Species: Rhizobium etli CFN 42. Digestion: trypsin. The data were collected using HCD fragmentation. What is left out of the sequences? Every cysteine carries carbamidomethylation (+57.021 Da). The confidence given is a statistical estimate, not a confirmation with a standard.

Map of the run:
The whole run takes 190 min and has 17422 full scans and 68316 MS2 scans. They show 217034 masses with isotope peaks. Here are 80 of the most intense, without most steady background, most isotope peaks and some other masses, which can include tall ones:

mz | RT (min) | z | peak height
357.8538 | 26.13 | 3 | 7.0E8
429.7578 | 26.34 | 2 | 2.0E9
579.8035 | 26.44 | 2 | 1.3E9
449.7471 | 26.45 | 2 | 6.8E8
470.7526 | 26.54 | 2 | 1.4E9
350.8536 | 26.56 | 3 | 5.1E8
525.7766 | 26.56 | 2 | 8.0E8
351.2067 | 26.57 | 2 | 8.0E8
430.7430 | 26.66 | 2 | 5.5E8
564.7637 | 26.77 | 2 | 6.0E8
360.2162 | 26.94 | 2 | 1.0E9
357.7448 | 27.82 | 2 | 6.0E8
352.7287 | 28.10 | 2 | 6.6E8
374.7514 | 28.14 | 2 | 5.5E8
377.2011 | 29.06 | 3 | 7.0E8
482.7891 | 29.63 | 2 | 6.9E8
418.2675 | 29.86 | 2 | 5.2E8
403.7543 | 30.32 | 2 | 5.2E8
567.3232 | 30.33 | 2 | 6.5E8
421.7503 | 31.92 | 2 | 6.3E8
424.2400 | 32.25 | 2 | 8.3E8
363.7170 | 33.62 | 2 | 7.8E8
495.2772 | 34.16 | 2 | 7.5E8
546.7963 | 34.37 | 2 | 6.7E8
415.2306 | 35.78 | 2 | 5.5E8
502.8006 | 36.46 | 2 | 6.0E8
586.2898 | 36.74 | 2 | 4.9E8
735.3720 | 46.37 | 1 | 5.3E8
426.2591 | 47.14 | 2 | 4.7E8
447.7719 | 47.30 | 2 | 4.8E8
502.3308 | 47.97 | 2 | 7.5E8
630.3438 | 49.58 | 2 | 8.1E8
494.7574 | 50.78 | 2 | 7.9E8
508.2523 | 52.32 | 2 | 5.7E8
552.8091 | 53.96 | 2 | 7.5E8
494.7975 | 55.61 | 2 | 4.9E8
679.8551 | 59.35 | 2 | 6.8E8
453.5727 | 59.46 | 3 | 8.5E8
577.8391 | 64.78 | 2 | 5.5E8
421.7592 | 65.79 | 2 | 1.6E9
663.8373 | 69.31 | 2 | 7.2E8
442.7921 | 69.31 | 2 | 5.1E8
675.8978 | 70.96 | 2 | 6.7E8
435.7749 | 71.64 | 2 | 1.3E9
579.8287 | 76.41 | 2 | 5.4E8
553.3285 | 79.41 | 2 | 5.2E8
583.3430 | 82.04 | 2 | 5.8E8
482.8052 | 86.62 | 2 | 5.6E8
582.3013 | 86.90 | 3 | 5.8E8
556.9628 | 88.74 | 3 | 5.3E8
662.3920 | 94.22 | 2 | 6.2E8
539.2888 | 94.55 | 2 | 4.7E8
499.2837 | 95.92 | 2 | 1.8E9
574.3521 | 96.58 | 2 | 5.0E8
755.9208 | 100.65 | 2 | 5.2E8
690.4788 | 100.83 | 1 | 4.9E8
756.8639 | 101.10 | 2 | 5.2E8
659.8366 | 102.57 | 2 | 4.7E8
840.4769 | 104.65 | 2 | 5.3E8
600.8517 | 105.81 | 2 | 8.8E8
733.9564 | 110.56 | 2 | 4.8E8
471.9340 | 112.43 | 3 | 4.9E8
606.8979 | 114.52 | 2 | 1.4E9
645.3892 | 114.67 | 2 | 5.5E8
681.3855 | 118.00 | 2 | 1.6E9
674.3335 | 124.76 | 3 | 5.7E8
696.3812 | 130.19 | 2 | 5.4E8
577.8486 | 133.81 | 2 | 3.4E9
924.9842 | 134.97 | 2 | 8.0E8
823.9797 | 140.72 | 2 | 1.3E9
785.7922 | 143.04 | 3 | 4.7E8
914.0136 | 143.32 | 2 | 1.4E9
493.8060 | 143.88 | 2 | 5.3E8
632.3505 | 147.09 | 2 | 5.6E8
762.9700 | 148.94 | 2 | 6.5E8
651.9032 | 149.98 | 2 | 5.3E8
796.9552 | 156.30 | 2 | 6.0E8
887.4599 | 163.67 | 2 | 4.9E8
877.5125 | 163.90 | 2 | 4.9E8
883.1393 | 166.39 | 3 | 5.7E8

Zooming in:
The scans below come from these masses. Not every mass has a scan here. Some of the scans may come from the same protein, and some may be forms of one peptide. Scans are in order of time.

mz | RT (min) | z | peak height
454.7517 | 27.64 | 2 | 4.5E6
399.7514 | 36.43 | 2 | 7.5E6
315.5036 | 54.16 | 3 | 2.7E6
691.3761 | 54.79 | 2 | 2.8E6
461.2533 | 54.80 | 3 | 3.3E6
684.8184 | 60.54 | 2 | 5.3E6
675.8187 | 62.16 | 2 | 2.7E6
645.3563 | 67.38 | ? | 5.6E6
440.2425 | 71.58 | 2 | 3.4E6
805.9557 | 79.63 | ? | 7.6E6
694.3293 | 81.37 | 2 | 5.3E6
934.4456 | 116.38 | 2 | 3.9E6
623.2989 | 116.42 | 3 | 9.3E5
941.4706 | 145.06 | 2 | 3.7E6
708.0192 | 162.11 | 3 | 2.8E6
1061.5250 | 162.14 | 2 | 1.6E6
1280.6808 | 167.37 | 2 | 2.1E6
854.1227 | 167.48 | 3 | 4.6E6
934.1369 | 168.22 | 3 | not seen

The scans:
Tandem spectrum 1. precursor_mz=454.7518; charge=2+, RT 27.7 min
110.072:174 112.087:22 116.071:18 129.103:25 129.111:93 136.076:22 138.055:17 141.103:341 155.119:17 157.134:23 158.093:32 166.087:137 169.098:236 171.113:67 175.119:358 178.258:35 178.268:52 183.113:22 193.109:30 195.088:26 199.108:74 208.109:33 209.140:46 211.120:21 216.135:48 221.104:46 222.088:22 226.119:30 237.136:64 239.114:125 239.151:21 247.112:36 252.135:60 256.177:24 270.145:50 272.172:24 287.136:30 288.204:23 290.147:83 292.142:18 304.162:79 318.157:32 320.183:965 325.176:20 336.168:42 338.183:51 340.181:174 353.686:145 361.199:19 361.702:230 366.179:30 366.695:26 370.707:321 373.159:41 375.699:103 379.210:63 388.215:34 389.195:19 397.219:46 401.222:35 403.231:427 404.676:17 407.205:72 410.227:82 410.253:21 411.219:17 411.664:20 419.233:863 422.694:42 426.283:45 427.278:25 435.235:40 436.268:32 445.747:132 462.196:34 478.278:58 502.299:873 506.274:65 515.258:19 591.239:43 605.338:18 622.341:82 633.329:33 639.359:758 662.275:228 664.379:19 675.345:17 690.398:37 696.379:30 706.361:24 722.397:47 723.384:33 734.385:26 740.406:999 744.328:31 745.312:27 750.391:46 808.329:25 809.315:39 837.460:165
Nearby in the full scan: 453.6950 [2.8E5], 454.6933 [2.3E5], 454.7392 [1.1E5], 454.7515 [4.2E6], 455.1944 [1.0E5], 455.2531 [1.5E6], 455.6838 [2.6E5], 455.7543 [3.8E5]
Best candidate: APTHVVER (0.99)
Fragment annotation:
- 175.119: y1
- 304.162: y2
- 403.231: y3
- 502.299: y4
- 639.359: y5
- 320.183: y5(2+)
- 740.406: y6
- 370.707: y6(2+)
- 837.460: y7
- 419.233: y7(2+)
- 169.098: b2
- 270.145: b3
- 407.205: b4
- 506.274: b5
- 605.338: b6
- 734.385: b7
- 158.093: y1-NH3
- 287.136: y2-NH3
- 722.397: y6-H2O
- 723.384: y6-NH3
- 361.702: y6-H2O(2+)
- 410.227: y7-H2O(2+)
- 252.135: b3-H2O
- 389.195: b4-H2O
- 141.103: a2
- 379.210: a4
- 478.278: a5
- 445.747: precursor-H2O(2+)
- 171.113: internal PT-CO
- 199.108: internal PT
- 209.140: internal HV-CO
- 211.120: internal TH-CO
- 221.104: internal TH-H2O
- 237.136: internal HV
- 239.114: internal TH
- 318.157: internal PTH-H2O
- 336.168: internal PTH
- 338.183: internal THV
- 435.235: internal PTHV
- 110.072: imm(H)
- 112.087: imm(R-NH3)

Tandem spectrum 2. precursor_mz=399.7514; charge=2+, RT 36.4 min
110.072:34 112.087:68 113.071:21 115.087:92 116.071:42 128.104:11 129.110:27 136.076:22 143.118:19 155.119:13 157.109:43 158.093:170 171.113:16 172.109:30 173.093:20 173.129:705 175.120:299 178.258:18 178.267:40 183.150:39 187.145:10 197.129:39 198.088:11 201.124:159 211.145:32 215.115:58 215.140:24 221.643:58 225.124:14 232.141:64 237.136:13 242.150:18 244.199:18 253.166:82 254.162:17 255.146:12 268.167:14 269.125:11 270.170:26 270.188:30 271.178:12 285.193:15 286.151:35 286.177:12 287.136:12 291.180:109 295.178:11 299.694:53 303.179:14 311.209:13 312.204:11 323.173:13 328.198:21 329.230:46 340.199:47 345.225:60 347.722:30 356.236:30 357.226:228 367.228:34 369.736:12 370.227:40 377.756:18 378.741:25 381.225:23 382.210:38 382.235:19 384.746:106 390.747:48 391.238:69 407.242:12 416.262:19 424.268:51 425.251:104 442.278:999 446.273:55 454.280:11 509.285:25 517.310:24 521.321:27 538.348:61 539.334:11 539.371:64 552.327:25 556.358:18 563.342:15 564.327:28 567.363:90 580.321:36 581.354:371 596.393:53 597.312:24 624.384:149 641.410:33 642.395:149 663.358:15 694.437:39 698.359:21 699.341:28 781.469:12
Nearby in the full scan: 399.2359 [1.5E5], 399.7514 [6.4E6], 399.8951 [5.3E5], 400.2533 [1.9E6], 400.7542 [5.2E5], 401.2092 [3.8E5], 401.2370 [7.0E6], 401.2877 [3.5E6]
Best candidate: SLRPLGR (0.99)
Fragment annotation:
- 175.120: y1
- 232.141: y2
- 345.225: y3
- 442.278: y4
- 221.643: y4(2+)
- 299.694: y5(2+)
- 356.236: y6(2+)
- 201.124: b2
- 357.226: b3
- 454.280: b4
- 567.363: b5
- 624.384: b6
- 157.109: y1-H2O
- 158.093: y1-NH3
- 215.115: y2-NH3
- 328.198: y3-NH3
- 424.268: y4-H2O
- 425.251: y4-NH3
- 581.354: y5-NH3
- 291.180: y5-NH3(2+)
- 694.437: y6-NH3
- 347.722: y6-NH3(2+)
- 340.199: b3-NH3
- 173.129: a2
- 329.230: a3
- 539.371: a5
- 596.393: a6
- 390.747: precursor-H2O(2+)
- 391.238: precursor-NH3(2+)
- 143.118: internal LG-CO
- 171.113: internal LG
- 183.150: internal PL-CO
- 211.145: internal PL
- 254.162: internal RP
- 268.167: internal PLG
- 112.087: imm(R-NH3)

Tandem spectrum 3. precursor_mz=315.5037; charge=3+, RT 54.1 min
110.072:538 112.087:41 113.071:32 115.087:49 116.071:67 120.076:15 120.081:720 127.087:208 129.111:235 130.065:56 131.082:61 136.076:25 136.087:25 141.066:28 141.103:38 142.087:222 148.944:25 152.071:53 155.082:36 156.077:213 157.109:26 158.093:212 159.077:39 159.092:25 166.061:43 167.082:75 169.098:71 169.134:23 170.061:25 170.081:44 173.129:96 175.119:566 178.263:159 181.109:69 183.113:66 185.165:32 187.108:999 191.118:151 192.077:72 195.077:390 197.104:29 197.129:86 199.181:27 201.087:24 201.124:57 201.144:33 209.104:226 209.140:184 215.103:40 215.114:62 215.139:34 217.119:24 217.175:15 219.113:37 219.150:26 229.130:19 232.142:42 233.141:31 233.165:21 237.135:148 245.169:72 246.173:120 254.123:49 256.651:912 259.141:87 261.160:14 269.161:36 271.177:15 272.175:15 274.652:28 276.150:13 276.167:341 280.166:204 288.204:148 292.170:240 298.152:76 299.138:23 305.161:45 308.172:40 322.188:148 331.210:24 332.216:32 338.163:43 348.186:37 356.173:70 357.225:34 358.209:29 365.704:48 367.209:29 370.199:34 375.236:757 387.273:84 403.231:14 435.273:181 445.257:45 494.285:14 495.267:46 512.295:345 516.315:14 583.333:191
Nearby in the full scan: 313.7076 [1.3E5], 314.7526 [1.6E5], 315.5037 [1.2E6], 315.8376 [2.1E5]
Best candidate: DVFAHVTR (0.99)
Fragment annotation:
- 175.119: y1
- 276.167: y2
- 375.236: y3
- 512.295: y4
- 256.651: y4(2+)
- 583.333: y5
- 292.170: y5(2+)
- 365.704: y6(2+)
- 215.103: b2
- 157.109: y1-H2O
- 158.093: y1-NH3
- 259.141: y2-NH3
- 357.225: y3-H2O
- 358.209: y3-NH3
- 494.285: y4-H2O
- 495.267: y4-NH3
- 187.108: a2
- 173.129: internal VT-CO
- 181.109: internal AH-CO
- 183.113: internal VT-H2O
- 191.118: internal FA-CO
- 201.124: internal VT
- 209.104: internal AH
- 209.140: internal HV-CO
- 219.113: internal FA
- 237.135: internal HV
- 308.172: internal AHV
- 356.173: internal FAH
- 110.072: imm(H)
- 112.087: imm(R-NH3)
- 120.081: imm(F)

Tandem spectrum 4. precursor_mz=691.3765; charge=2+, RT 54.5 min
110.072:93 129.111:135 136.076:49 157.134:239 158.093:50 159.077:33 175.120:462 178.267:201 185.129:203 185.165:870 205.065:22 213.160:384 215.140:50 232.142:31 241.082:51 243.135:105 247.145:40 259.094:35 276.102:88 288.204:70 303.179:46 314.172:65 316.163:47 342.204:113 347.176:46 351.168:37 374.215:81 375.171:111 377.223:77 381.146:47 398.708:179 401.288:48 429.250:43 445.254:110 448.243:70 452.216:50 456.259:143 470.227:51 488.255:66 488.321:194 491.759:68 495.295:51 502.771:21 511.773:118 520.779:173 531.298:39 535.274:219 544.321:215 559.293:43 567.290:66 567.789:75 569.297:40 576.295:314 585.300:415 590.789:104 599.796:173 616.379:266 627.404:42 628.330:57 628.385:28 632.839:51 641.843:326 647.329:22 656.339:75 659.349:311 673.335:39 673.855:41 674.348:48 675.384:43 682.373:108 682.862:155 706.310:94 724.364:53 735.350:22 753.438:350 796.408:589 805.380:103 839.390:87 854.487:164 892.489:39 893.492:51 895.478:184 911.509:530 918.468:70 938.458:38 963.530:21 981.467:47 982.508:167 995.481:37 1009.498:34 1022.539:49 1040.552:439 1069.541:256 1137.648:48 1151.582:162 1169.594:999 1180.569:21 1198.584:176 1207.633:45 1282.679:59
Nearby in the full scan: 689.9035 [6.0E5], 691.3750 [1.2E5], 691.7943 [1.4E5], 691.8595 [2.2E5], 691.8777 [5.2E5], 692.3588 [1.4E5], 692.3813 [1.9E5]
Best candidate: VIEEGTHQSLIR (0.99)
Fragment annotation:
- 175.120: y1
- 288.204: y2
- 401.288: y3
- 488.321: y4
- 616.379: y5
- 753.438: y6
- 377.223: y6(2+)
- 854.487: y7
- 911.509: y8
- 456.259: y8(2+)
- 1040.552: y9
- 520.779: y9(2+)
- 1169.594: y10
- 585.300: y10(2+)
- 1282.679: y11
- 641.843: y11(2+)
- 213.160: b2
- 342.204: b3
- 981.467: b9
- 1207.633: b11
- 158.093: y1-NH3
- 893.492: y8-H2O
- 1022.539: y9-H2O
- 511.773: y9-H2O(2+)
- 1151.582: y10-H2O
- 576.295: y10-H2O(2+)
- 632.839: y11-H2O(2+)
- 185.165: a2
- 682.373: precursor-H2O(2+)
- 682.862: precursor-NH3(2+)
- 159.077: internal GT
- 215.140: internal IE-CO
- 241.082: internal EE-H2O
- 243.135: internal IE
- 259.094: internal EE
- 110.072: imm(H)

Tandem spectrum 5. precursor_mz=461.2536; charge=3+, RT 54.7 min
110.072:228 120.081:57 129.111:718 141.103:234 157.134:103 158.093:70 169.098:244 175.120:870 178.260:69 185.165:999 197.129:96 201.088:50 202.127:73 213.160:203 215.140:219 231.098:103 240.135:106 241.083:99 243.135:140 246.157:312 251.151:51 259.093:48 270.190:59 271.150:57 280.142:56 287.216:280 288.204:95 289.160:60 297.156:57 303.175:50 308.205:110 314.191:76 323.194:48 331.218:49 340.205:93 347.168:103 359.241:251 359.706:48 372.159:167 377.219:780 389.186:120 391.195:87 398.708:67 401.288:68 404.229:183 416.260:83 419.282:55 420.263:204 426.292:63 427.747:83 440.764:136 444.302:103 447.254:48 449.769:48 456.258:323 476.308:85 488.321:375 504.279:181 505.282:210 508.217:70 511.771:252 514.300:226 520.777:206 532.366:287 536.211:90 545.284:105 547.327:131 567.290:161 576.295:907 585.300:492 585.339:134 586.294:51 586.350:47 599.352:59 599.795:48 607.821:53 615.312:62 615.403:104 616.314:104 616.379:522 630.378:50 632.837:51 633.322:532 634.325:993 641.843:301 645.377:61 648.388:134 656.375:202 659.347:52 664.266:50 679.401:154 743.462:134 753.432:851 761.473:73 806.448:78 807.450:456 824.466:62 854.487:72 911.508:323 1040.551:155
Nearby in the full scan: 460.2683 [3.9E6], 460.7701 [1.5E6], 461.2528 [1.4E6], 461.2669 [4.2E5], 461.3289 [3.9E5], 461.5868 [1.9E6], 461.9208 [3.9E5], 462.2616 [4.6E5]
Same neutral mass as scan 4, in a different charge state and at about the same time. The peaks in common include scan 4's y6(2+), y7, y8, y8(2+), y9, y9(2+), y10(2+) and y11(2+).
Best candidate: VIEEGTHQSLIR (0.99)
Fragment annotation:
- 175.120: y1
- 288.204: y2
- 401.288: y3
- 488.321: y4
- 616.379: y5
- 753.432: y6
- 377.219: y6(2+)
- 854.487: y7
- 427.747: y7(2+)
- 911.508: y8
- 456.258: y8(2+)
- 1040.551: y9
- 520.777: y9(2+)
- 585.300: y10(2+)
- 641.843: y11(2+)
- 213.160: b2
- 158.093: y1-NH3
- 599.352: y5-NH3
- 447.254: y8-H2O(2+)
- 511.771: y9-H2O(2+)
- 576.295: y10-H2O(2+)
- 632.837: y11-H2O(2+)
- 185.165: a2
- 215.140: internal IE-CO
- 231.098: internal EE-CO
- 241.083: internal EE-H2O
- 243.135: internal IE
- 259.093: internal EE
- 110.072: imm(H)

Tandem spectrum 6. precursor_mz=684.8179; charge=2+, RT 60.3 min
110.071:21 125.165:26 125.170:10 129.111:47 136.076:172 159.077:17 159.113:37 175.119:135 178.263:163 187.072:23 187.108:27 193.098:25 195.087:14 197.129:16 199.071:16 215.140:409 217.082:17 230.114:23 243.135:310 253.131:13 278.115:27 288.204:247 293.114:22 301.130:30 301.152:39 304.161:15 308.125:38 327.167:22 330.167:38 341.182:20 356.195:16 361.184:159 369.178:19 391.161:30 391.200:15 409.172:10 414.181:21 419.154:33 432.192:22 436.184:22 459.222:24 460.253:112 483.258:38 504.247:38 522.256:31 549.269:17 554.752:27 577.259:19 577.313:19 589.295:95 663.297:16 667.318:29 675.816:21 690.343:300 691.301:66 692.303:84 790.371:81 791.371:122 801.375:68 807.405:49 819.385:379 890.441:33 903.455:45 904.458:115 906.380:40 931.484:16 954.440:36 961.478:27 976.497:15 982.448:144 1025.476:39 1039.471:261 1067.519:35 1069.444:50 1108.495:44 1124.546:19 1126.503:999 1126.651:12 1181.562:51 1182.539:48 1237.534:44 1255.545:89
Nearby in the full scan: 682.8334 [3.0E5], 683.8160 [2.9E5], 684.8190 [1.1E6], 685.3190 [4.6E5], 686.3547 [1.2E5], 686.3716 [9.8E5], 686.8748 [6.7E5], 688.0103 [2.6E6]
Best candidate: LESGYETEVGER (0.99)
Fragment annotation:
- 175.119: y1
- 304.161: y2
- 361.184: y3
- 460.253: y4
- 589.295: y5
- 690.343: y6
- 819.385: y7
- 982.448: y8
- 1039.471: y9
- 1126.503: y10
- 1255.545: y11
- 243.135: b2
- 330.167: b3
- 801.375: y7-H2O
- 1108.495: y10-H2O
- 554.752: y10-H2O(2+)
- 1237.534: y11-H2O
- 369.178: b4-H2O
- 215.140: a2
- 675.816: precursor-H2O(2+)
- 199.071: internal ES-H2O
- 217.082: internal ES
- 293.114: internal YE
- 308.125: internal SGY
- 136.076: imm(Y)
Probably mixed in: GEGGYLVNSEGER (2+, m/z 683.82): b2 187.072, b6 577.259, y6 691.301, b8 790.371, y8 903.455

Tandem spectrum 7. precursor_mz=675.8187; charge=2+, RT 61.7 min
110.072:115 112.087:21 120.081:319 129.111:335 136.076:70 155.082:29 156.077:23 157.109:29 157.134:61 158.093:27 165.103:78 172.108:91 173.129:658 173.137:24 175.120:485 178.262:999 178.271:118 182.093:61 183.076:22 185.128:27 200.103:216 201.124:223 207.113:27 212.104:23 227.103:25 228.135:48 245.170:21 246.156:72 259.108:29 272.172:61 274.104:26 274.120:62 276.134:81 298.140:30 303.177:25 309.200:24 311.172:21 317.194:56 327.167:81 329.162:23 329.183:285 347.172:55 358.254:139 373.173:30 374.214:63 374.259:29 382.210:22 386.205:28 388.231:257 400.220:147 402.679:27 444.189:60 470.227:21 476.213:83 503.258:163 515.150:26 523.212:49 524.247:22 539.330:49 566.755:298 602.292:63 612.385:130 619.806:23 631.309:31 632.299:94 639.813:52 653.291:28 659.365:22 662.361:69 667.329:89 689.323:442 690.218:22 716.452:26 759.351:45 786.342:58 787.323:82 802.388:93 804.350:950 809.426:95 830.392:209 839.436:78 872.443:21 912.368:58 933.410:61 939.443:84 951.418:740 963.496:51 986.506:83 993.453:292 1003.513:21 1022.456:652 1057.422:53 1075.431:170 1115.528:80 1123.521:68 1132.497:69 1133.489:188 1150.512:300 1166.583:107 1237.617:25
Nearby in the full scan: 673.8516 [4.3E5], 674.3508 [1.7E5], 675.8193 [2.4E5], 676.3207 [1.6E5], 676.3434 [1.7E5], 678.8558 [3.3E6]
Best candidate: TVQAFN[Deamidated]GEDAAAR (0.99)
Fragment annotation:
- 175.120: y1
- 246.156: y2
- 317.194: y3
- 388.231: y4
- 503.258: y5
- 632.299: y6
- 689.323: y7
- 804.350: y8
- 402.679: y8(2+)
- 951.418: y9
- 476.213: y9(2+)
- 1022.456: y10
- 1150.512: y11
- 201.124: b2
- 329.183: b3
- 400.220: b4
- 157.109: y1-H2O
- 158.093: y1-NH3
- 786.342: y8-H2O
- 787.323: y8-NH3
- 933.410: y9-H2O
- 1132.497: y11-H2O
- 1133.489: y11-NH3
- 566.755: y11-H2O(2+)
- 311.172: b3-H2O
- 382.210: b4-H2O
- 173.129: a2
- 172.108: internal QA-CO
- 200.103: internal QA
- 228.135: internal VQ
- 347.172: internal QAF
- 112.087: imm(R-NH3)
- 120.081: imm(F)

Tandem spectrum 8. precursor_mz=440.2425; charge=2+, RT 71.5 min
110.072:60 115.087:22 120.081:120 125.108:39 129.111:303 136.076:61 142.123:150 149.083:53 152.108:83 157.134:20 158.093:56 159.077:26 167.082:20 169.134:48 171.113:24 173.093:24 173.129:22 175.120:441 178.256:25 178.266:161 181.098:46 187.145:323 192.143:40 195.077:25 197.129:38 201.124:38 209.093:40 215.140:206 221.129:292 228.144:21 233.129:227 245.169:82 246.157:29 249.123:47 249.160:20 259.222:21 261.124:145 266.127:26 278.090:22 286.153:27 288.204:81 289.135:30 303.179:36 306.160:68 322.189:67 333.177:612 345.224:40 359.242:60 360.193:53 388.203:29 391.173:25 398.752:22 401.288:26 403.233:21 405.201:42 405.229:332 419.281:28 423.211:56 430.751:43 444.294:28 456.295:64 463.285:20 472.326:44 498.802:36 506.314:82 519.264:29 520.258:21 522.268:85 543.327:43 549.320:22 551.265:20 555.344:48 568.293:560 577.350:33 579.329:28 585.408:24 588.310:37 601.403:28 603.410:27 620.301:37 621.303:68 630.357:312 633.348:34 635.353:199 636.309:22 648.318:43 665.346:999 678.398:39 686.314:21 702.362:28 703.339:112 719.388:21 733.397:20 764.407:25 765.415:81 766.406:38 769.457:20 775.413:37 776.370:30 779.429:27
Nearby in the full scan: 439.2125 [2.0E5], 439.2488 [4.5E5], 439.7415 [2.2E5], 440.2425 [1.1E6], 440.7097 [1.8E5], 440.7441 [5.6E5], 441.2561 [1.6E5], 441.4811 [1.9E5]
Best candidate: LTPYVMR (0.98)
Fragment annotation:
- 175.120: y1
- 306.160: y2
- 405.229: y3
- 568.293: y4
- 665.346: y5
- 333.177: y5(2+)
- 215.140: b2
- 158.093: y1-NH3
- 289.135: y2-NH3
- 388.203: y3-NH3
- 551.265: y4-NH3
- 648.318: y5-NH3
- 197.129: b2-H2O
- 187.145: a2
- 233.129: internal PY-CO
- 261.124: internal PY
- 360.193: internal PYV
- 136.076: imm(Y)

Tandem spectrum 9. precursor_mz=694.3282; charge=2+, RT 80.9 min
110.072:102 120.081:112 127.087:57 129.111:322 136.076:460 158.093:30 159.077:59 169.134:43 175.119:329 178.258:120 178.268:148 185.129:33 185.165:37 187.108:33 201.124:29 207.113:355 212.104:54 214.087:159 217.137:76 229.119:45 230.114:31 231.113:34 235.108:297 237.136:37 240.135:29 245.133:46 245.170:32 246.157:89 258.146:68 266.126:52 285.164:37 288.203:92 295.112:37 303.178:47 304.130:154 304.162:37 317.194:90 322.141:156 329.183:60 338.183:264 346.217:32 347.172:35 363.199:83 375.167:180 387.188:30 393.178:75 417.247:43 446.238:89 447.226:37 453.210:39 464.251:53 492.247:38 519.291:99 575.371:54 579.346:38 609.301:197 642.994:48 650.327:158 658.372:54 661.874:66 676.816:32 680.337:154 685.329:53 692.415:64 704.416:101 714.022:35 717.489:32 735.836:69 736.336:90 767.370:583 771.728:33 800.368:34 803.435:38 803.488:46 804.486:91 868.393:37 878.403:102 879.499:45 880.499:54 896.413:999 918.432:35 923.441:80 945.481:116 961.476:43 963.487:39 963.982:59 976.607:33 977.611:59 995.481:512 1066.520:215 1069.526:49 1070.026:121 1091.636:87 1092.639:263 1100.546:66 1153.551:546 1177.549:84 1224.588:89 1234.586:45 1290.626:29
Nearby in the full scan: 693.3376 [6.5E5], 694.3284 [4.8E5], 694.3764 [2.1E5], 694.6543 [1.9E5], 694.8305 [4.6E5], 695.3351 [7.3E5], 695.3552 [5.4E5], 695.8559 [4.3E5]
Best candidate: YASAVESAYEAAR (0.99)
Fragment annotation:
- 175.119: y1
- 246.157: y2
- 317.194: y3
- 446.238: y4
- 609.301: y5
- 680.337: y6
- 767.370: y7
- 896.413: y8
- 995.481: y9
- 1066.520: y10
- 1153.551: y11
- 1224.588: y12
- 235.108: b2
- 322.141: b3
- 393.178: b4
- 492.247: b5
- 158.093: y1-NH3
- 878.403: y8-H2O
- 304.130: b3-H2O
- 375.167: b4-H2O
- 207.113: a2
- 464.251: a5
- 685.329: precursor-H2O(2+)
- 159.077: internal AS
- 201.124: internal VE-CO
- 212.104: internal ASA-H2O
- 229.119: internal VE
- 230.114: internal ASA
- 240.135: internal SAV-H2O
- 258.146: internal SAV
- 329.183: internal ASAV
- 387.188: internal SAVE
- 136.076: imm(Y)

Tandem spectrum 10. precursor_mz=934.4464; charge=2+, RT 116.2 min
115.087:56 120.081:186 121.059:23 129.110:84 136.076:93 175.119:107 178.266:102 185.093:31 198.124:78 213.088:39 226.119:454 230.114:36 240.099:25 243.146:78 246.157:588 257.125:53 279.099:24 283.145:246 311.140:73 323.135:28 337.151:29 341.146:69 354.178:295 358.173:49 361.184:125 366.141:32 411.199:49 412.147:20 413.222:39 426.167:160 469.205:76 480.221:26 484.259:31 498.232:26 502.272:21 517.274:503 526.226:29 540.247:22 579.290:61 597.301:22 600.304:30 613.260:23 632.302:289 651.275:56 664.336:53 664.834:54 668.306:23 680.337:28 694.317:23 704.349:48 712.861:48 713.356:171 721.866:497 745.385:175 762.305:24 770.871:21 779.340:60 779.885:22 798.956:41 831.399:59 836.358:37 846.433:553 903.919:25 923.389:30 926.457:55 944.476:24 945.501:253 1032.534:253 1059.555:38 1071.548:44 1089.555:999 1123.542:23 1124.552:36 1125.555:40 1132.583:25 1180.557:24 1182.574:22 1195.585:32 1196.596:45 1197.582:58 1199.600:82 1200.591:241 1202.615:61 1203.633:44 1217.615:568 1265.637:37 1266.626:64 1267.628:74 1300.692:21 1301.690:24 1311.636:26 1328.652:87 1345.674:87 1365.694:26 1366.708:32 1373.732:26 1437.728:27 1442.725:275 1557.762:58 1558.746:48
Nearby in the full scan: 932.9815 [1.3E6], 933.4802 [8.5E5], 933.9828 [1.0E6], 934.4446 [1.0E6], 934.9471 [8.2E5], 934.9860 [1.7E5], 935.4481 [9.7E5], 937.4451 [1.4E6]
Best candidate: FYDPQQGSVTIDGVDAR (0.99)
Fragment annotation:
- 175.119: y1
- 246.157: y2
- 361.184: y3
- 517.274: y5
- 632.302: y6
- 745.385: y7
- 846.433: y8
- 945.501: y9
- 1032.534: y10
- 1089.555: y11
- 1217.615: y12
- 1345.674: y13
- 1442.725: y14
- 721.866: y14(2+)
- 1557.762: y15
- 311.140: b2
- 426.167: b3
- 651.275: b5
- 779.340: b6
- 836.358: b7
- 923.389: b8
- 1071.548: y11-H2O
- 1199.600: y12-H2O
- 1200.591: y12-NH3
- 600.304: y12-H2O(2+)
- 1328.652: y13-NH3
- 664.336: y13-H2O(2+)
- 712.861: y14-H2O(2+)
- 713.356: y14-NH3(2+)
- 770.871: y15-NH3(2+)
- 762.305: b6-NH3
- 283.145: a2
- 185.093: internal DP-CO
- 198.124: internal PQ-CO
- 213.088: internal DP
- 226.119: internal PQ
- 257.125: internal QQ
- 279.099: internal YD
- 341.146: internal DPQ
- 354.178: internal PQQ
- 411.199: internal PQQG
- 469.205: internal DPQQ
- 498.232: internal PQQGS
- 597.301: internal PQQGSV
- 120.081: imm(F)
- 136.076: imm(Y)
- 664.834: y13-H2O(2+) M+1

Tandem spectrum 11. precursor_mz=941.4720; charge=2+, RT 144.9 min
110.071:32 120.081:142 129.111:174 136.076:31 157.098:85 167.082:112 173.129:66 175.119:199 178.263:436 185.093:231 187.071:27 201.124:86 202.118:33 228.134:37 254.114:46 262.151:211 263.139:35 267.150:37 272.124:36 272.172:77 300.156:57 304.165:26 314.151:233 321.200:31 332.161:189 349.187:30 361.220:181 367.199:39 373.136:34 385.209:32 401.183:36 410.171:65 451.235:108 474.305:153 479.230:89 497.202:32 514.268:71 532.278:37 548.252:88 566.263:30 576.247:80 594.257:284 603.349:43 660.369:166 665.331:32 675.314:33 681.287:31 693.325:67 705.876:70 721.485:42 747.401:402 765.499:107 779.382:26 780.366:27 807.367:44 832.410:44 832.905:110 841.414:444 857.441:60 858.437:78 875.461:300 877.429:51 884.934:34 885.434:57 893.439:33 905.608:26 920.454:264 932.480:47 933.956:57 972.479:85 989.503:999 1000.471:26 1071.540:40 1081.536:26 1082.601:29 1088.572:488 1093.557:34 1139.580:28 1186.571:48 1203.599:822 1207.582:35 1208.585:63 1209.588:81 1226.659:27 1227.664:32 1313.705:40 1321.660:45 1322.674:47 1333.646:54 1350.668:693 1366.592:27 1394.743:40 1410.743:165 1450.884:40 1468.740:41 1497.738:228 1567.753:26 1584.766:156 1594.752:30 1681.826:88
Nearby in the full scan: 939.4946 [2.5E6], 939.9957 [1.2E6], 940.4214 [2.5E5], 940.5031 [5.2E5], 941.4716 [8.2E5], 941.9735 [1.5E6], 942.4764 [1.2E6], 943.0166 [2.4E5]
Best candidate: LSPSFFDVNQSGEIVSR (0.99)
Fragment annotation:
- 175.119: y1
- 262.151: y2
- 361.220: y3
- 474.305: y4
- 603.349: y5
- 660.369: y6
- 747.401: y7
- 875.461: y8
- 989.503: y9
- 1088.572: y10
- 1203.599: y11
- 1350.668: y12
- 1497.738: y13
- 1584.766: y14
- 1681.826: y15
- 841.414: y15(2+)
- 884.934: y16(2+)
- 201.124: b2
- 385.209: b4
- 532.278: b5
- 893.439: b8
- 858.437: y8-NH3
- 972.479: y9-NH3
- 1071.540: y10-NH3
- 1186.571: y11-NH3
- 1333.646: y12-NH3
- 1567.753: y14-NH3
- 832.410: y15-H2O(2+)
- 832.905: y15-NH3(2+)
- 367.199: b4-H2O
- 514.268: b5-H2O
- 173.129: a2
- 157.098: internal SP-CO
- 167.082: internal SP-H2O
- 185.093: internal SP
- 187.071: internal GE
- 254.114: internal SPS-H2O
- 272.124: internal SPS
- 300.156: internal GEI
- 314.151: internal PSF-H2O
- 332.161: internal PSF
- 410.171: internal FFD
- 479.230: internal PSFF
- 497.202: internal SFFD
- 594.257: internal PSFFD
- 693.325: internal PSFFDV
- 120.081: imm(F)
- 885.434: y16(2+) M+1

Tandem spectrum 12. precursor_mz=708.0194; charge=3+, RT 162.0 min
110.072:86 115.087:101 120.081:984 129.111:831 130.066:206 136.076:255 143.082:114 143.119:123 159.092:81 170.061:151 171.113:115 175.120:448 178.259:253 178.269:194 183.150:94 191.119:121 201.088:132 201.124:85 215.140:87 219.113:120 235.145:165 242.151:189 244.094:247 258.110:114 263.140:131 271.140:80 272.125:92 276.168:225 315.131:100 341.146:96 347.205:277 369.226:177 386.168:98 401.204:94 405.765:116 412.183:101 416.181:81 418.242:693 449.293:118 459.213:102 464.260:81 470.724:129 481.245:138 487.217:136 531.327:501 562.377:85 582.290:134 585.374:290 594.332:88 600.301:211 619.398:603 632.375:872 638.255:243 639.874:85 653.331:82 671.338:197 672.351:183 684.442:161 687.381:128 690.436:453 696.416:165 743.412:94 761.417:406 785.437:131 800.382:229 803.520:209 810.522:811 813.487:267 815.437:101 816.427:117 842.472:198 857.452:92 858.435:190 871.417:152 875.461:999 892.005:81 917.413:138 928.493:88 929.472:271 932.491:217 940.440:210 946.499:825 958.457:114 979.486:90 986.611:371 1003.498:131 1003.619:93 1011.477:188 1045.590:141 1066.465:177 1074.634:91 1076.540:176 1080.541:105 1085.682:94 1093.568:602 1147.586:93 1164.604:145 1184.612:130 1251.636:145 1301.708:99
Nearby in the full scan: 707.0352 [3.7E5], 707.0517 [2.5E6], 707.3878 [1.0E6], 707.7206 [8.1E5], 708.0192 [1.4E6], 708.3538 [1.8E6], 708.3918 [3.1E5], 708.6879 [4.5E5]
Best candidate: AAQDTLAEASAFANETIAATR (0.99)
Fragment annotation:
- 175.120: y1
- 276.168: y2
- 347.205: y3
- 418.242: y4
- 531.327: y5
- 632.375: y6
- 761.417: y7
- 875.461: y8
- 946.499: y9
- 1093.568: y10
- 1164.604: y11
- 1251.636: y12
- 143.082: b2
- 271.140: b3
- 386.168: b4
- 487.217: b5
- 600.301: b6
- 671.338: b7
- 800.382: b8
- 871.417: b9
- 958.457: b10
- 743.412: y7-H2O
- 857.452: y8-H2O
- 858.435: y8-NH3
- 928.493: y9-H2O
- 929.472: y9-NH3
- 1076.540: y10-NH3
- 1147.586: y11-NH3
- 582.290: b6-H2O
- 653.331: b7-H2O
- 940.440: b10-H2O
- 1011.477: b11-H2O
- 115.087: a2
- 191.119: internal AF-CO
- 201.088: internal AE
- 215.140: internal TL
- 219.113: internal AF
- 244.094: internal QD
- 272.125: internal AEA
- 315.131: internal AQD
- 401.204: internal DTLA
- 416.181: internal AQDT
- 120.081: imm(F)

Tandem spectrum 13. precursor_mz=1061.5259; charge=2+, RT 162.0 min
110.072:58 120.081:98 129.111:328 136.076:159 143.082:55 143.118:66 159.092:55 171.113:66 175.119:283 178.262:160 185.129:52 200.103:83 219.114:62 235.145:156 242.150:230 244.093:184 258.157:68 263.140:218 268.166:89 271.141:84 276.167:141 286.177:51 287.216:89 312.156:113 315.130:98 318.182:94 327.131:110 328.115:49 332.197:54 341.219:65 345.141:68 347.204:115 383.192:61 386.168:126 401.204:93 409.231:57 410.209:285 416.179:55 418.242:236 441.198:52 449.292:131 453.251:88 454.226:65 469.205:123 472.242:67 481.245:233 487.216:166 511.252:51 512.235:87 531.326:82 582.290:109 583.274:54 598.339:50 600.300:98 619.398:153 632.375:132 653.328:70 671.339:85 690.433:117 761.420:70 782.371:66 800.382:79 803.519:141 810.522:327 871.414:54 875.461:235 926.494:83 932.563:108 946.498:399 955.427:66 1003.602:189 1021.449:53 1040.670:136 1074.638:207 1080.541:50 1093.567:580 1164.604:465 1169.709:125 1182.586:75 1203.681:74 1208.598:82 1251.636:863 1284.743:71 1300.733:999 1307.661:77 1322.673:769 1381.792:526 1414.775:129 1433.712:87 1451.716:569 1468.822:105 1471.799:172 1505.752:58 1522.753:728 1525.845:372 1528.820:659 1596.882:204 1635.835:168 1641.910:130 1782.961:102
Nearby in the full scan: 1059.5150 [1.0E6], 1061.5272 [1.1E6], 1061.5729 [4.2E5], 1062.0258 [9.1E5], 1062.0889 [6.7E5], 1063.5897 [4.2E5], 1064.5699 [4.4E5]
Same neutral mass as scan 12, in a different charge state and at about the same time. Recurring here: that scan's y5, y6, y7, y8, y9, y10, y11 and y12.
Best candidate: AAQDTLAEASAFANETIAATR (0.99)
Fragment annotation:
- 175.119: y1
- 276.167: y2
- 347.204: y3
- 418.242: y4
- 531.326: y5
- 632.375: y6
- 761.420: y7
- 875.461: y8
- 946.498: y9
- 1093.567: y10
- 1164.604: y11
- 1251.636: y12
- 1322.673: y13
- 1451.716: y14
- 1522.753: y15
- 1635.835: y16
- 143.082: b2
- 271.141: b3
- 386.168: b4
- 487.216: b5
- 600.300: b6
- 671.339: b7
- 800.382: b8
- 871.414: b9
- 258.157: y2-H2O
- 1433.712: y14-H2O
- 469.205: b5-H2O
- 582.290: b6-H2O
- 583.274: b6-NH3
- 653.328: b7-H2O
- 782.371: b8-H2O
- 185.129: internal LA
- 200.103: internal AQ
- 219.114: internal AF
- 244.093: internal QD
- 268.166: internal TLA-H2O
- 286.177: internal TLA
- 315.130: internal AQD
- 327.131: internal QDT-H2O
- 345.141: internal QDT
- 401.204: internal DTLA
- 416.179: internal AQDT
- 120.081: imm(F)

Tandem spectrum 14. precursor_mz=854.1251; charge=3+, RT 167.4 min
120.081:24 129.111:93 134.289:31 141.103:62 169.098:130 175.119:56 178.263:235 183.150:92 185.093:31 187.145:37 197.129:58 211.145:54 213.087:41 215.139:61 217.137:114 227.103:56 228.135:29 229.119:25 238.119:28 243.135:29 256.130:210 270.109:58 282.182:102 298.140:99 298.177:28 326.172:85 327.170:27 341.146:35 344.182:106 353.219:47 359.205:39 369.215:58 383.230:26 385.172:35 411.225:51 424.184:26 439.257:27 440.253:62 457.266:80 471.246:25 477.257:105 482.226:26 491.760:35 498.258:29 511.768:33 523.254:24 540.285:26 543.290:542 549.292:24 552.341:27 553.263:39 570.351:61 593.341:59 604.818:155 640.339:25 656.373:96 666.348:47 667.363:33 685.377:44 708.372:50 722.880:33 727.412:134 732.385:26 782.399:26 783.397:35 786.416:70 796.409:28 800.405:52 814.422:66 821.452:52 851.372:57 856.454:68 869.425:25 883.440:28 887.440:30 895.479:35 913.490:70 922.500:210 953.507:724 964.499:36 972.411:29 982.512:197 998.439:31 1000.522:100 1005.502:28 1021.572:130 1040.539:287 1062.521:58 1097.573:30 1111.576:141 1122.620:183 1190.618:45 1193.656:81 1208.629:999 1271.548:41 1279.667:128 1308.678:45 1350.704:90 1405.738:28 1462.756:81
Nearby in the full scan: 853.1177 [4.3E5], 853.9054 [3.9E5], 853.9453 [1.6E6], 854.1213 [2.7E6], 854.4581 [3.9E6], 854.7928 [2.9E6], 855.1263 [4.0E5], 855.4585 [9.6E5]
Best candidate: LTELLDEVSPIAAPASPEALPSPSR (0.99)
Fragment annotation:
- 175.119: y1
- 359.205: y3
- 543.290: y5
- 656.373: y6
- 727.412: y7
- 856.454: y8
- 953.507: y9
- 477.257: y9(2+)
- 1040.539: y10
- 1111.576: y11
- 1208.629: y12
- 604.818: y12(2+)
- 1279.667: y13
- 640.339: y13(2+)
- 1350.704: y14
- 215.139: b2
- 344.182: b3
- 457.266: b4
- 570.351: b5
- 685.377: b6
- 814.422: b7
- 913.490: b8
- 1000.522: b9
- 1097.573: b10
- 511.768: y10-H2O(2+)
- 1190.618: y12-H2O
- 197.129: b2-H2O
- 326.172: b3-H2O
- 439.257: b4-H2O
- 552.341: b5-H2O
- 667.363: b6-H2O
- 796.409: b7-H2O
- 895.479: b8-H2O
- 982.512: b9-H2O
- 187.145: a2
- 141.103: internal AP-CO
- 169.098: internal AP
- 183.150: internal PI-CO
- 185.093: internal SP
- 211.145: internal PI
- 227.103: internal PE
- 229.119: internal LD
- 238.119: internal PAS-H2O
- 243.135: internal EL
- 256.130: internal PAS
- 282.182: internal PIA
- 298.140: internal PEA
- 298.177: internal SPI
- 353.219: internal PIAA
- 369.215: internal SPIA
- 385.172: internal ASPE
- 411.225: internal PEAL
- 471.246: internal ELLD
- 482.226: internal PASPE
- 553.263: internal PASPEA
Probably mixed in: MIGPDATVTLDFALSR (2+, m/z 853.94): y5 593.341, y6 708.372, y7 821.452, y8 922.500, y9 1021.572, y10 1122.620, y11 1193.656, y12 1308.678, y13 1405.738, y14 1462.756

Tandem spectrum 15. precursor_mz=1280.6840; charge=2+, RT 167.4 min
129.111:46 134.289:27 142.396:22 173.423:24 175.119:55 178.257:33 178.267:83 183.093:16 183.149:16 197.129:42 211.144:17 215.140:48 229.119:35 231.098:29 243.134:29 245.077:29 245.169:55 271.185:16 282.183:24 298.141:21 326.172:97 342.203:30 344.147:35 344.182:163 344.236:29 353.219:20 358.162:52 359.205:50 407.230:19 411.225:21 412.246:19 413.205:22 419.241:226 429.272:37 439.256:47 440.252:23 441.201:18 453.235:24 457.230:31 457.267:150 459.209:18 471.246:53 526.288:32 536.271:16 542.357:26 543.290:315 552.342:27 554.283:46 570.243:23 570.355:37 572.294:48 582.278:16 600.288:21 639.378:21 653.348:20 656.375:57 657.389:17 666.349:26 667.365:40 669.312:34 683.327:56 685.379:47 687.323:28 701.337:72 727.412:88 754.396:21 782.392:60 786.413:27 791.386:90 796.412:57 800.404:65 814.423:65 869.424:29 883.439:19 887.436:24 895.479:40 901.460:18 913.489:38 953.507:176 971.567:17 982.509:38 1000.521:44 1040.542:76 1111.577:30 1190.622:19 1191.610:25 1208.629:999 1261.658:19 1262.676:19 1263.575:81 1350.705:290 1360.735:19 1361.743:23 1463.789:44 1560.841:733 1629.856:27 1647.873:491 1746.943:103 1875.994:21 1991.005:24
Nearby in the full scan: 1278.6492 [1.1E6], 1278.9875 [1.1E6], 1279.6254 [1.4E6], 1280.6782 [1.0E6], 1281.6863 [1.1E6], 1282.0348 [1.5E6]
The same neutral mass as scan 14, at another charge and at about the same time. Shared peaks include scan 14's y5, y6, y7, y9, y10, y11, y12 and y14.
Best candidate: LTELLDEVSPIAAPASPEALPSPSR (0.99)
Fragment annotation:
- 175.119: y1
- 359.205: y3
- 543.290: y5
- 656.375: y6
- 727.412: y7
- 953.507: y9
- 1040.542: y10
- 1111.577: y11
- 1208.629: y12
- 1350.705: y14
- 1463.789: y15
- 1560.841: y16
- 1647.873: y17
- 1746.943: y18
- 1875.994: y19
- 1991.005: y20
- 215.140: b2
- 344.182: b3
- 457.267: b4
- 570.355: b5
- 685.379: b6
- 814.423: b7
- 913.489: b8
- 1000.521: b9
- 1190.622: y12-H2O
- 1191.610: y12-NH3
- 1261.658: y13-H2O
- 1629.856: y17-H2O
- 197.129: b2-H2O
- 326.172: b3-H2O
- 439.256: b4-H2O
- 552.342: b5-H2O
- 667.365: b6-H2O
- 796.412: b7-H2O
- 895.479: b8-H2O
- 982.509: b9-H2O
- 429.272: a4
- 542.357: a5
- 183.149: internal PI-CO
- 211.144: internal PI
- 229.119: internal LD
- 231.098: internal TE
- 243.134: internal EL
- 245.077: internal DE
- 282.183: internal PIA
- 298.141: internal PEA
- 342.203: internal LLD
- 344.147: internal DEV
- 353.219: internal PIAA
- 358.162: internal LDE
- 411.225: internal PEAL
- 413.205: internal EVSP
- 457.230: internal LDEV
- 471.246: internal ELLD

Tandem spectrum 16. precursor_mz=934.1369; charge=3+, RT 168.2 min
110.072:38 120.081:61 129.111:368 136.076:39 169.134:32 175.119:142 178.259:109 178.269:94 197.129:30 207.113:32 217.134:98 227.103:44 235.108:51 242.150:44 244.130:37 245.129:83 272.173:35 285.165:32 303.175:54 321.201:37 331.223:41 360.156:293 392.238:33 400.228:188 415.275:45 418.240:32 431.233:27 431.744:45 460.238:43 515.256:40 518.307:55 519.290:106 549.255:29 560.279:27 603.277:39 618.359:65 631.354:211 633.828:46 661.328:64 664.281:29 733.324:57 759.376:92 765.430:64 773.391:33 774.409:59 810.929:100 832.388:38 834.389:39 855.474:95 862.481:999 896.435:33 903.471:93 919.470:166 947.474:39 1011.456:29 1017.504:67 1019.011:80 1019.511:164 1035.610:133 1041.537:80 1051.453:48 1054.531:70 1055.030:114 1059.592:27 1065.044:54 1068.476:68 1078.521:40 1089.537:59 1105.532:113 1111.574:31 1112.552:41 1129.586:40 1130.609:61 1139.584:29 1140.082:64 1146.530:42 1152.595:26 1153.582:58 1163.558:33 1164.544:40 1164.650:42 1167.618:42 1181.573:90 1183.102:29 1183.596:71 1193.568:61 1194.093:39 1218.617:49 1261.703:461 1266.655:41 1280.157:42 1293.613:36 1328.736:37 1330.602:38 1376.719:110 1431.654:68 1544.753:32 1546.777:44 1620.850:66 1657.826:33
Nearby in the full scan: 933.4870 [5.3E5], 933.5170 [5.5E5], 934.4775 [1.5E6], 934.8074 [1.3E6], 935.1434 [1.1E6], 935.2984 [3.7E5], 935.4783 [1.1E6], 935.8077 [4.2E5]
Best candidate: none found

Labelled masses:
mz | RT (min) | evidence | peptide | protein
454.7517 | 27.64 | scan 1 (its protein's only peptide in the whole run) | APTHVVER | dppBch3 (rests on one peptide)
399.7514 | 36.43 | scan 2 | SLRPLGR | ABC transporter ATP-binding/permease protein (A0AAN1BHZ5)
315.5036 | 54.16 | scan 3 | DVFAHVTR | ABC transporter ATP-binding/permease protein (A0AAN1BHZ5)
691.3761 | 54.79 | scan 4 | VIEEGTHQSLIR | ABC transporter ATP-binding/permease protein (A0AAN1BHZ5)
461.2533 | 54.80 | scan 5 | VIEEGTHQSLIR | ABC transporter ATP-binding/permease protein (A0AAN1BHZ5)
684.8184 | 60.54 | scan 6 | LESGYETEVGER | ABC transporter ATP-binding/permease protein (A0AAN1BHZ5)
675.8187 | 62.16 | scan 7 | TVQAFN[Deamidated]GEDAAAR | ABC transporter ATP-binding/permease protein (A0AAN1BHZ5)
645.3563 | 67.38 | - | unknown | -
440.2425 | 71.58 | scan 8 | LTPYVMR | ABC transporter ATP-binding/permease protein (A0AAN1BHZ5)
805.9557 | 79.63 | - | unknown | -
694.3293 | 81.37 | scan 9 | YASAVESAYEAAR | ABC transporter ATP-binding/permease protein (A0AAN1BHZ5)
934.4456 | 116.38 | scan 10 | FYDPQQGSVTIDGVDAR | ABC transporter ATP-binding/permease protein (A0AAN1BHZ5)
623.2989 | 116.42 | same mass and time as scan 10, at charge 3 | FYDPQQGSVTIDGVDAR | ABC transporter ATP-binding/permease protein (A0AAN1BHZ5)
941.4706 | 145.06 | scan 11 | LSPSFFDVNQSGEIVSR | ABC transporter ATP-binding/permease protein (A0AAN1BHZ5)
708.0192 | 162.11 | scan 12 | AAQDTLAEASAFANETIAATR | ABC transporter ATP-binding/permease protein (A0AAN1BHZ5)
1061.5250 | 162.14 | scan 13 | AAQDTLAEASAFANETIAATR | ABC transporter ATP-binding/permease protein (A0AAN1BHZ5)
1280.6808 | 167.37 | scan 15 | LTELLDEVSPIAAPASPEALPSPSR | ABC transporter ATP-binding/permease protein (A0AAN1BHZ5)
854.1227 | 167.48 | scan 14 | LTELLDEVSPIAAPASPEALPSPSR | ABC transporter ATP-binding/permease protein (A0AAN1BHZ5)
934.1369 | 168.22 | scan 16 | unknown | -

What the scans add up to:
- Scans 2, 3, 4, 5, 6, 7, 8, 9, 10, 11, 12, 13, 14 and 15: 11 peptides of ABC transporter ATP-binding/permease protein (NXC12_CH03643, A0AAN1BHZ5). These scans cover residues 14-27, 108-132, 200-233, 235-247, 323-347, 401-417, 474-485 and 564-575 of its 600 residues.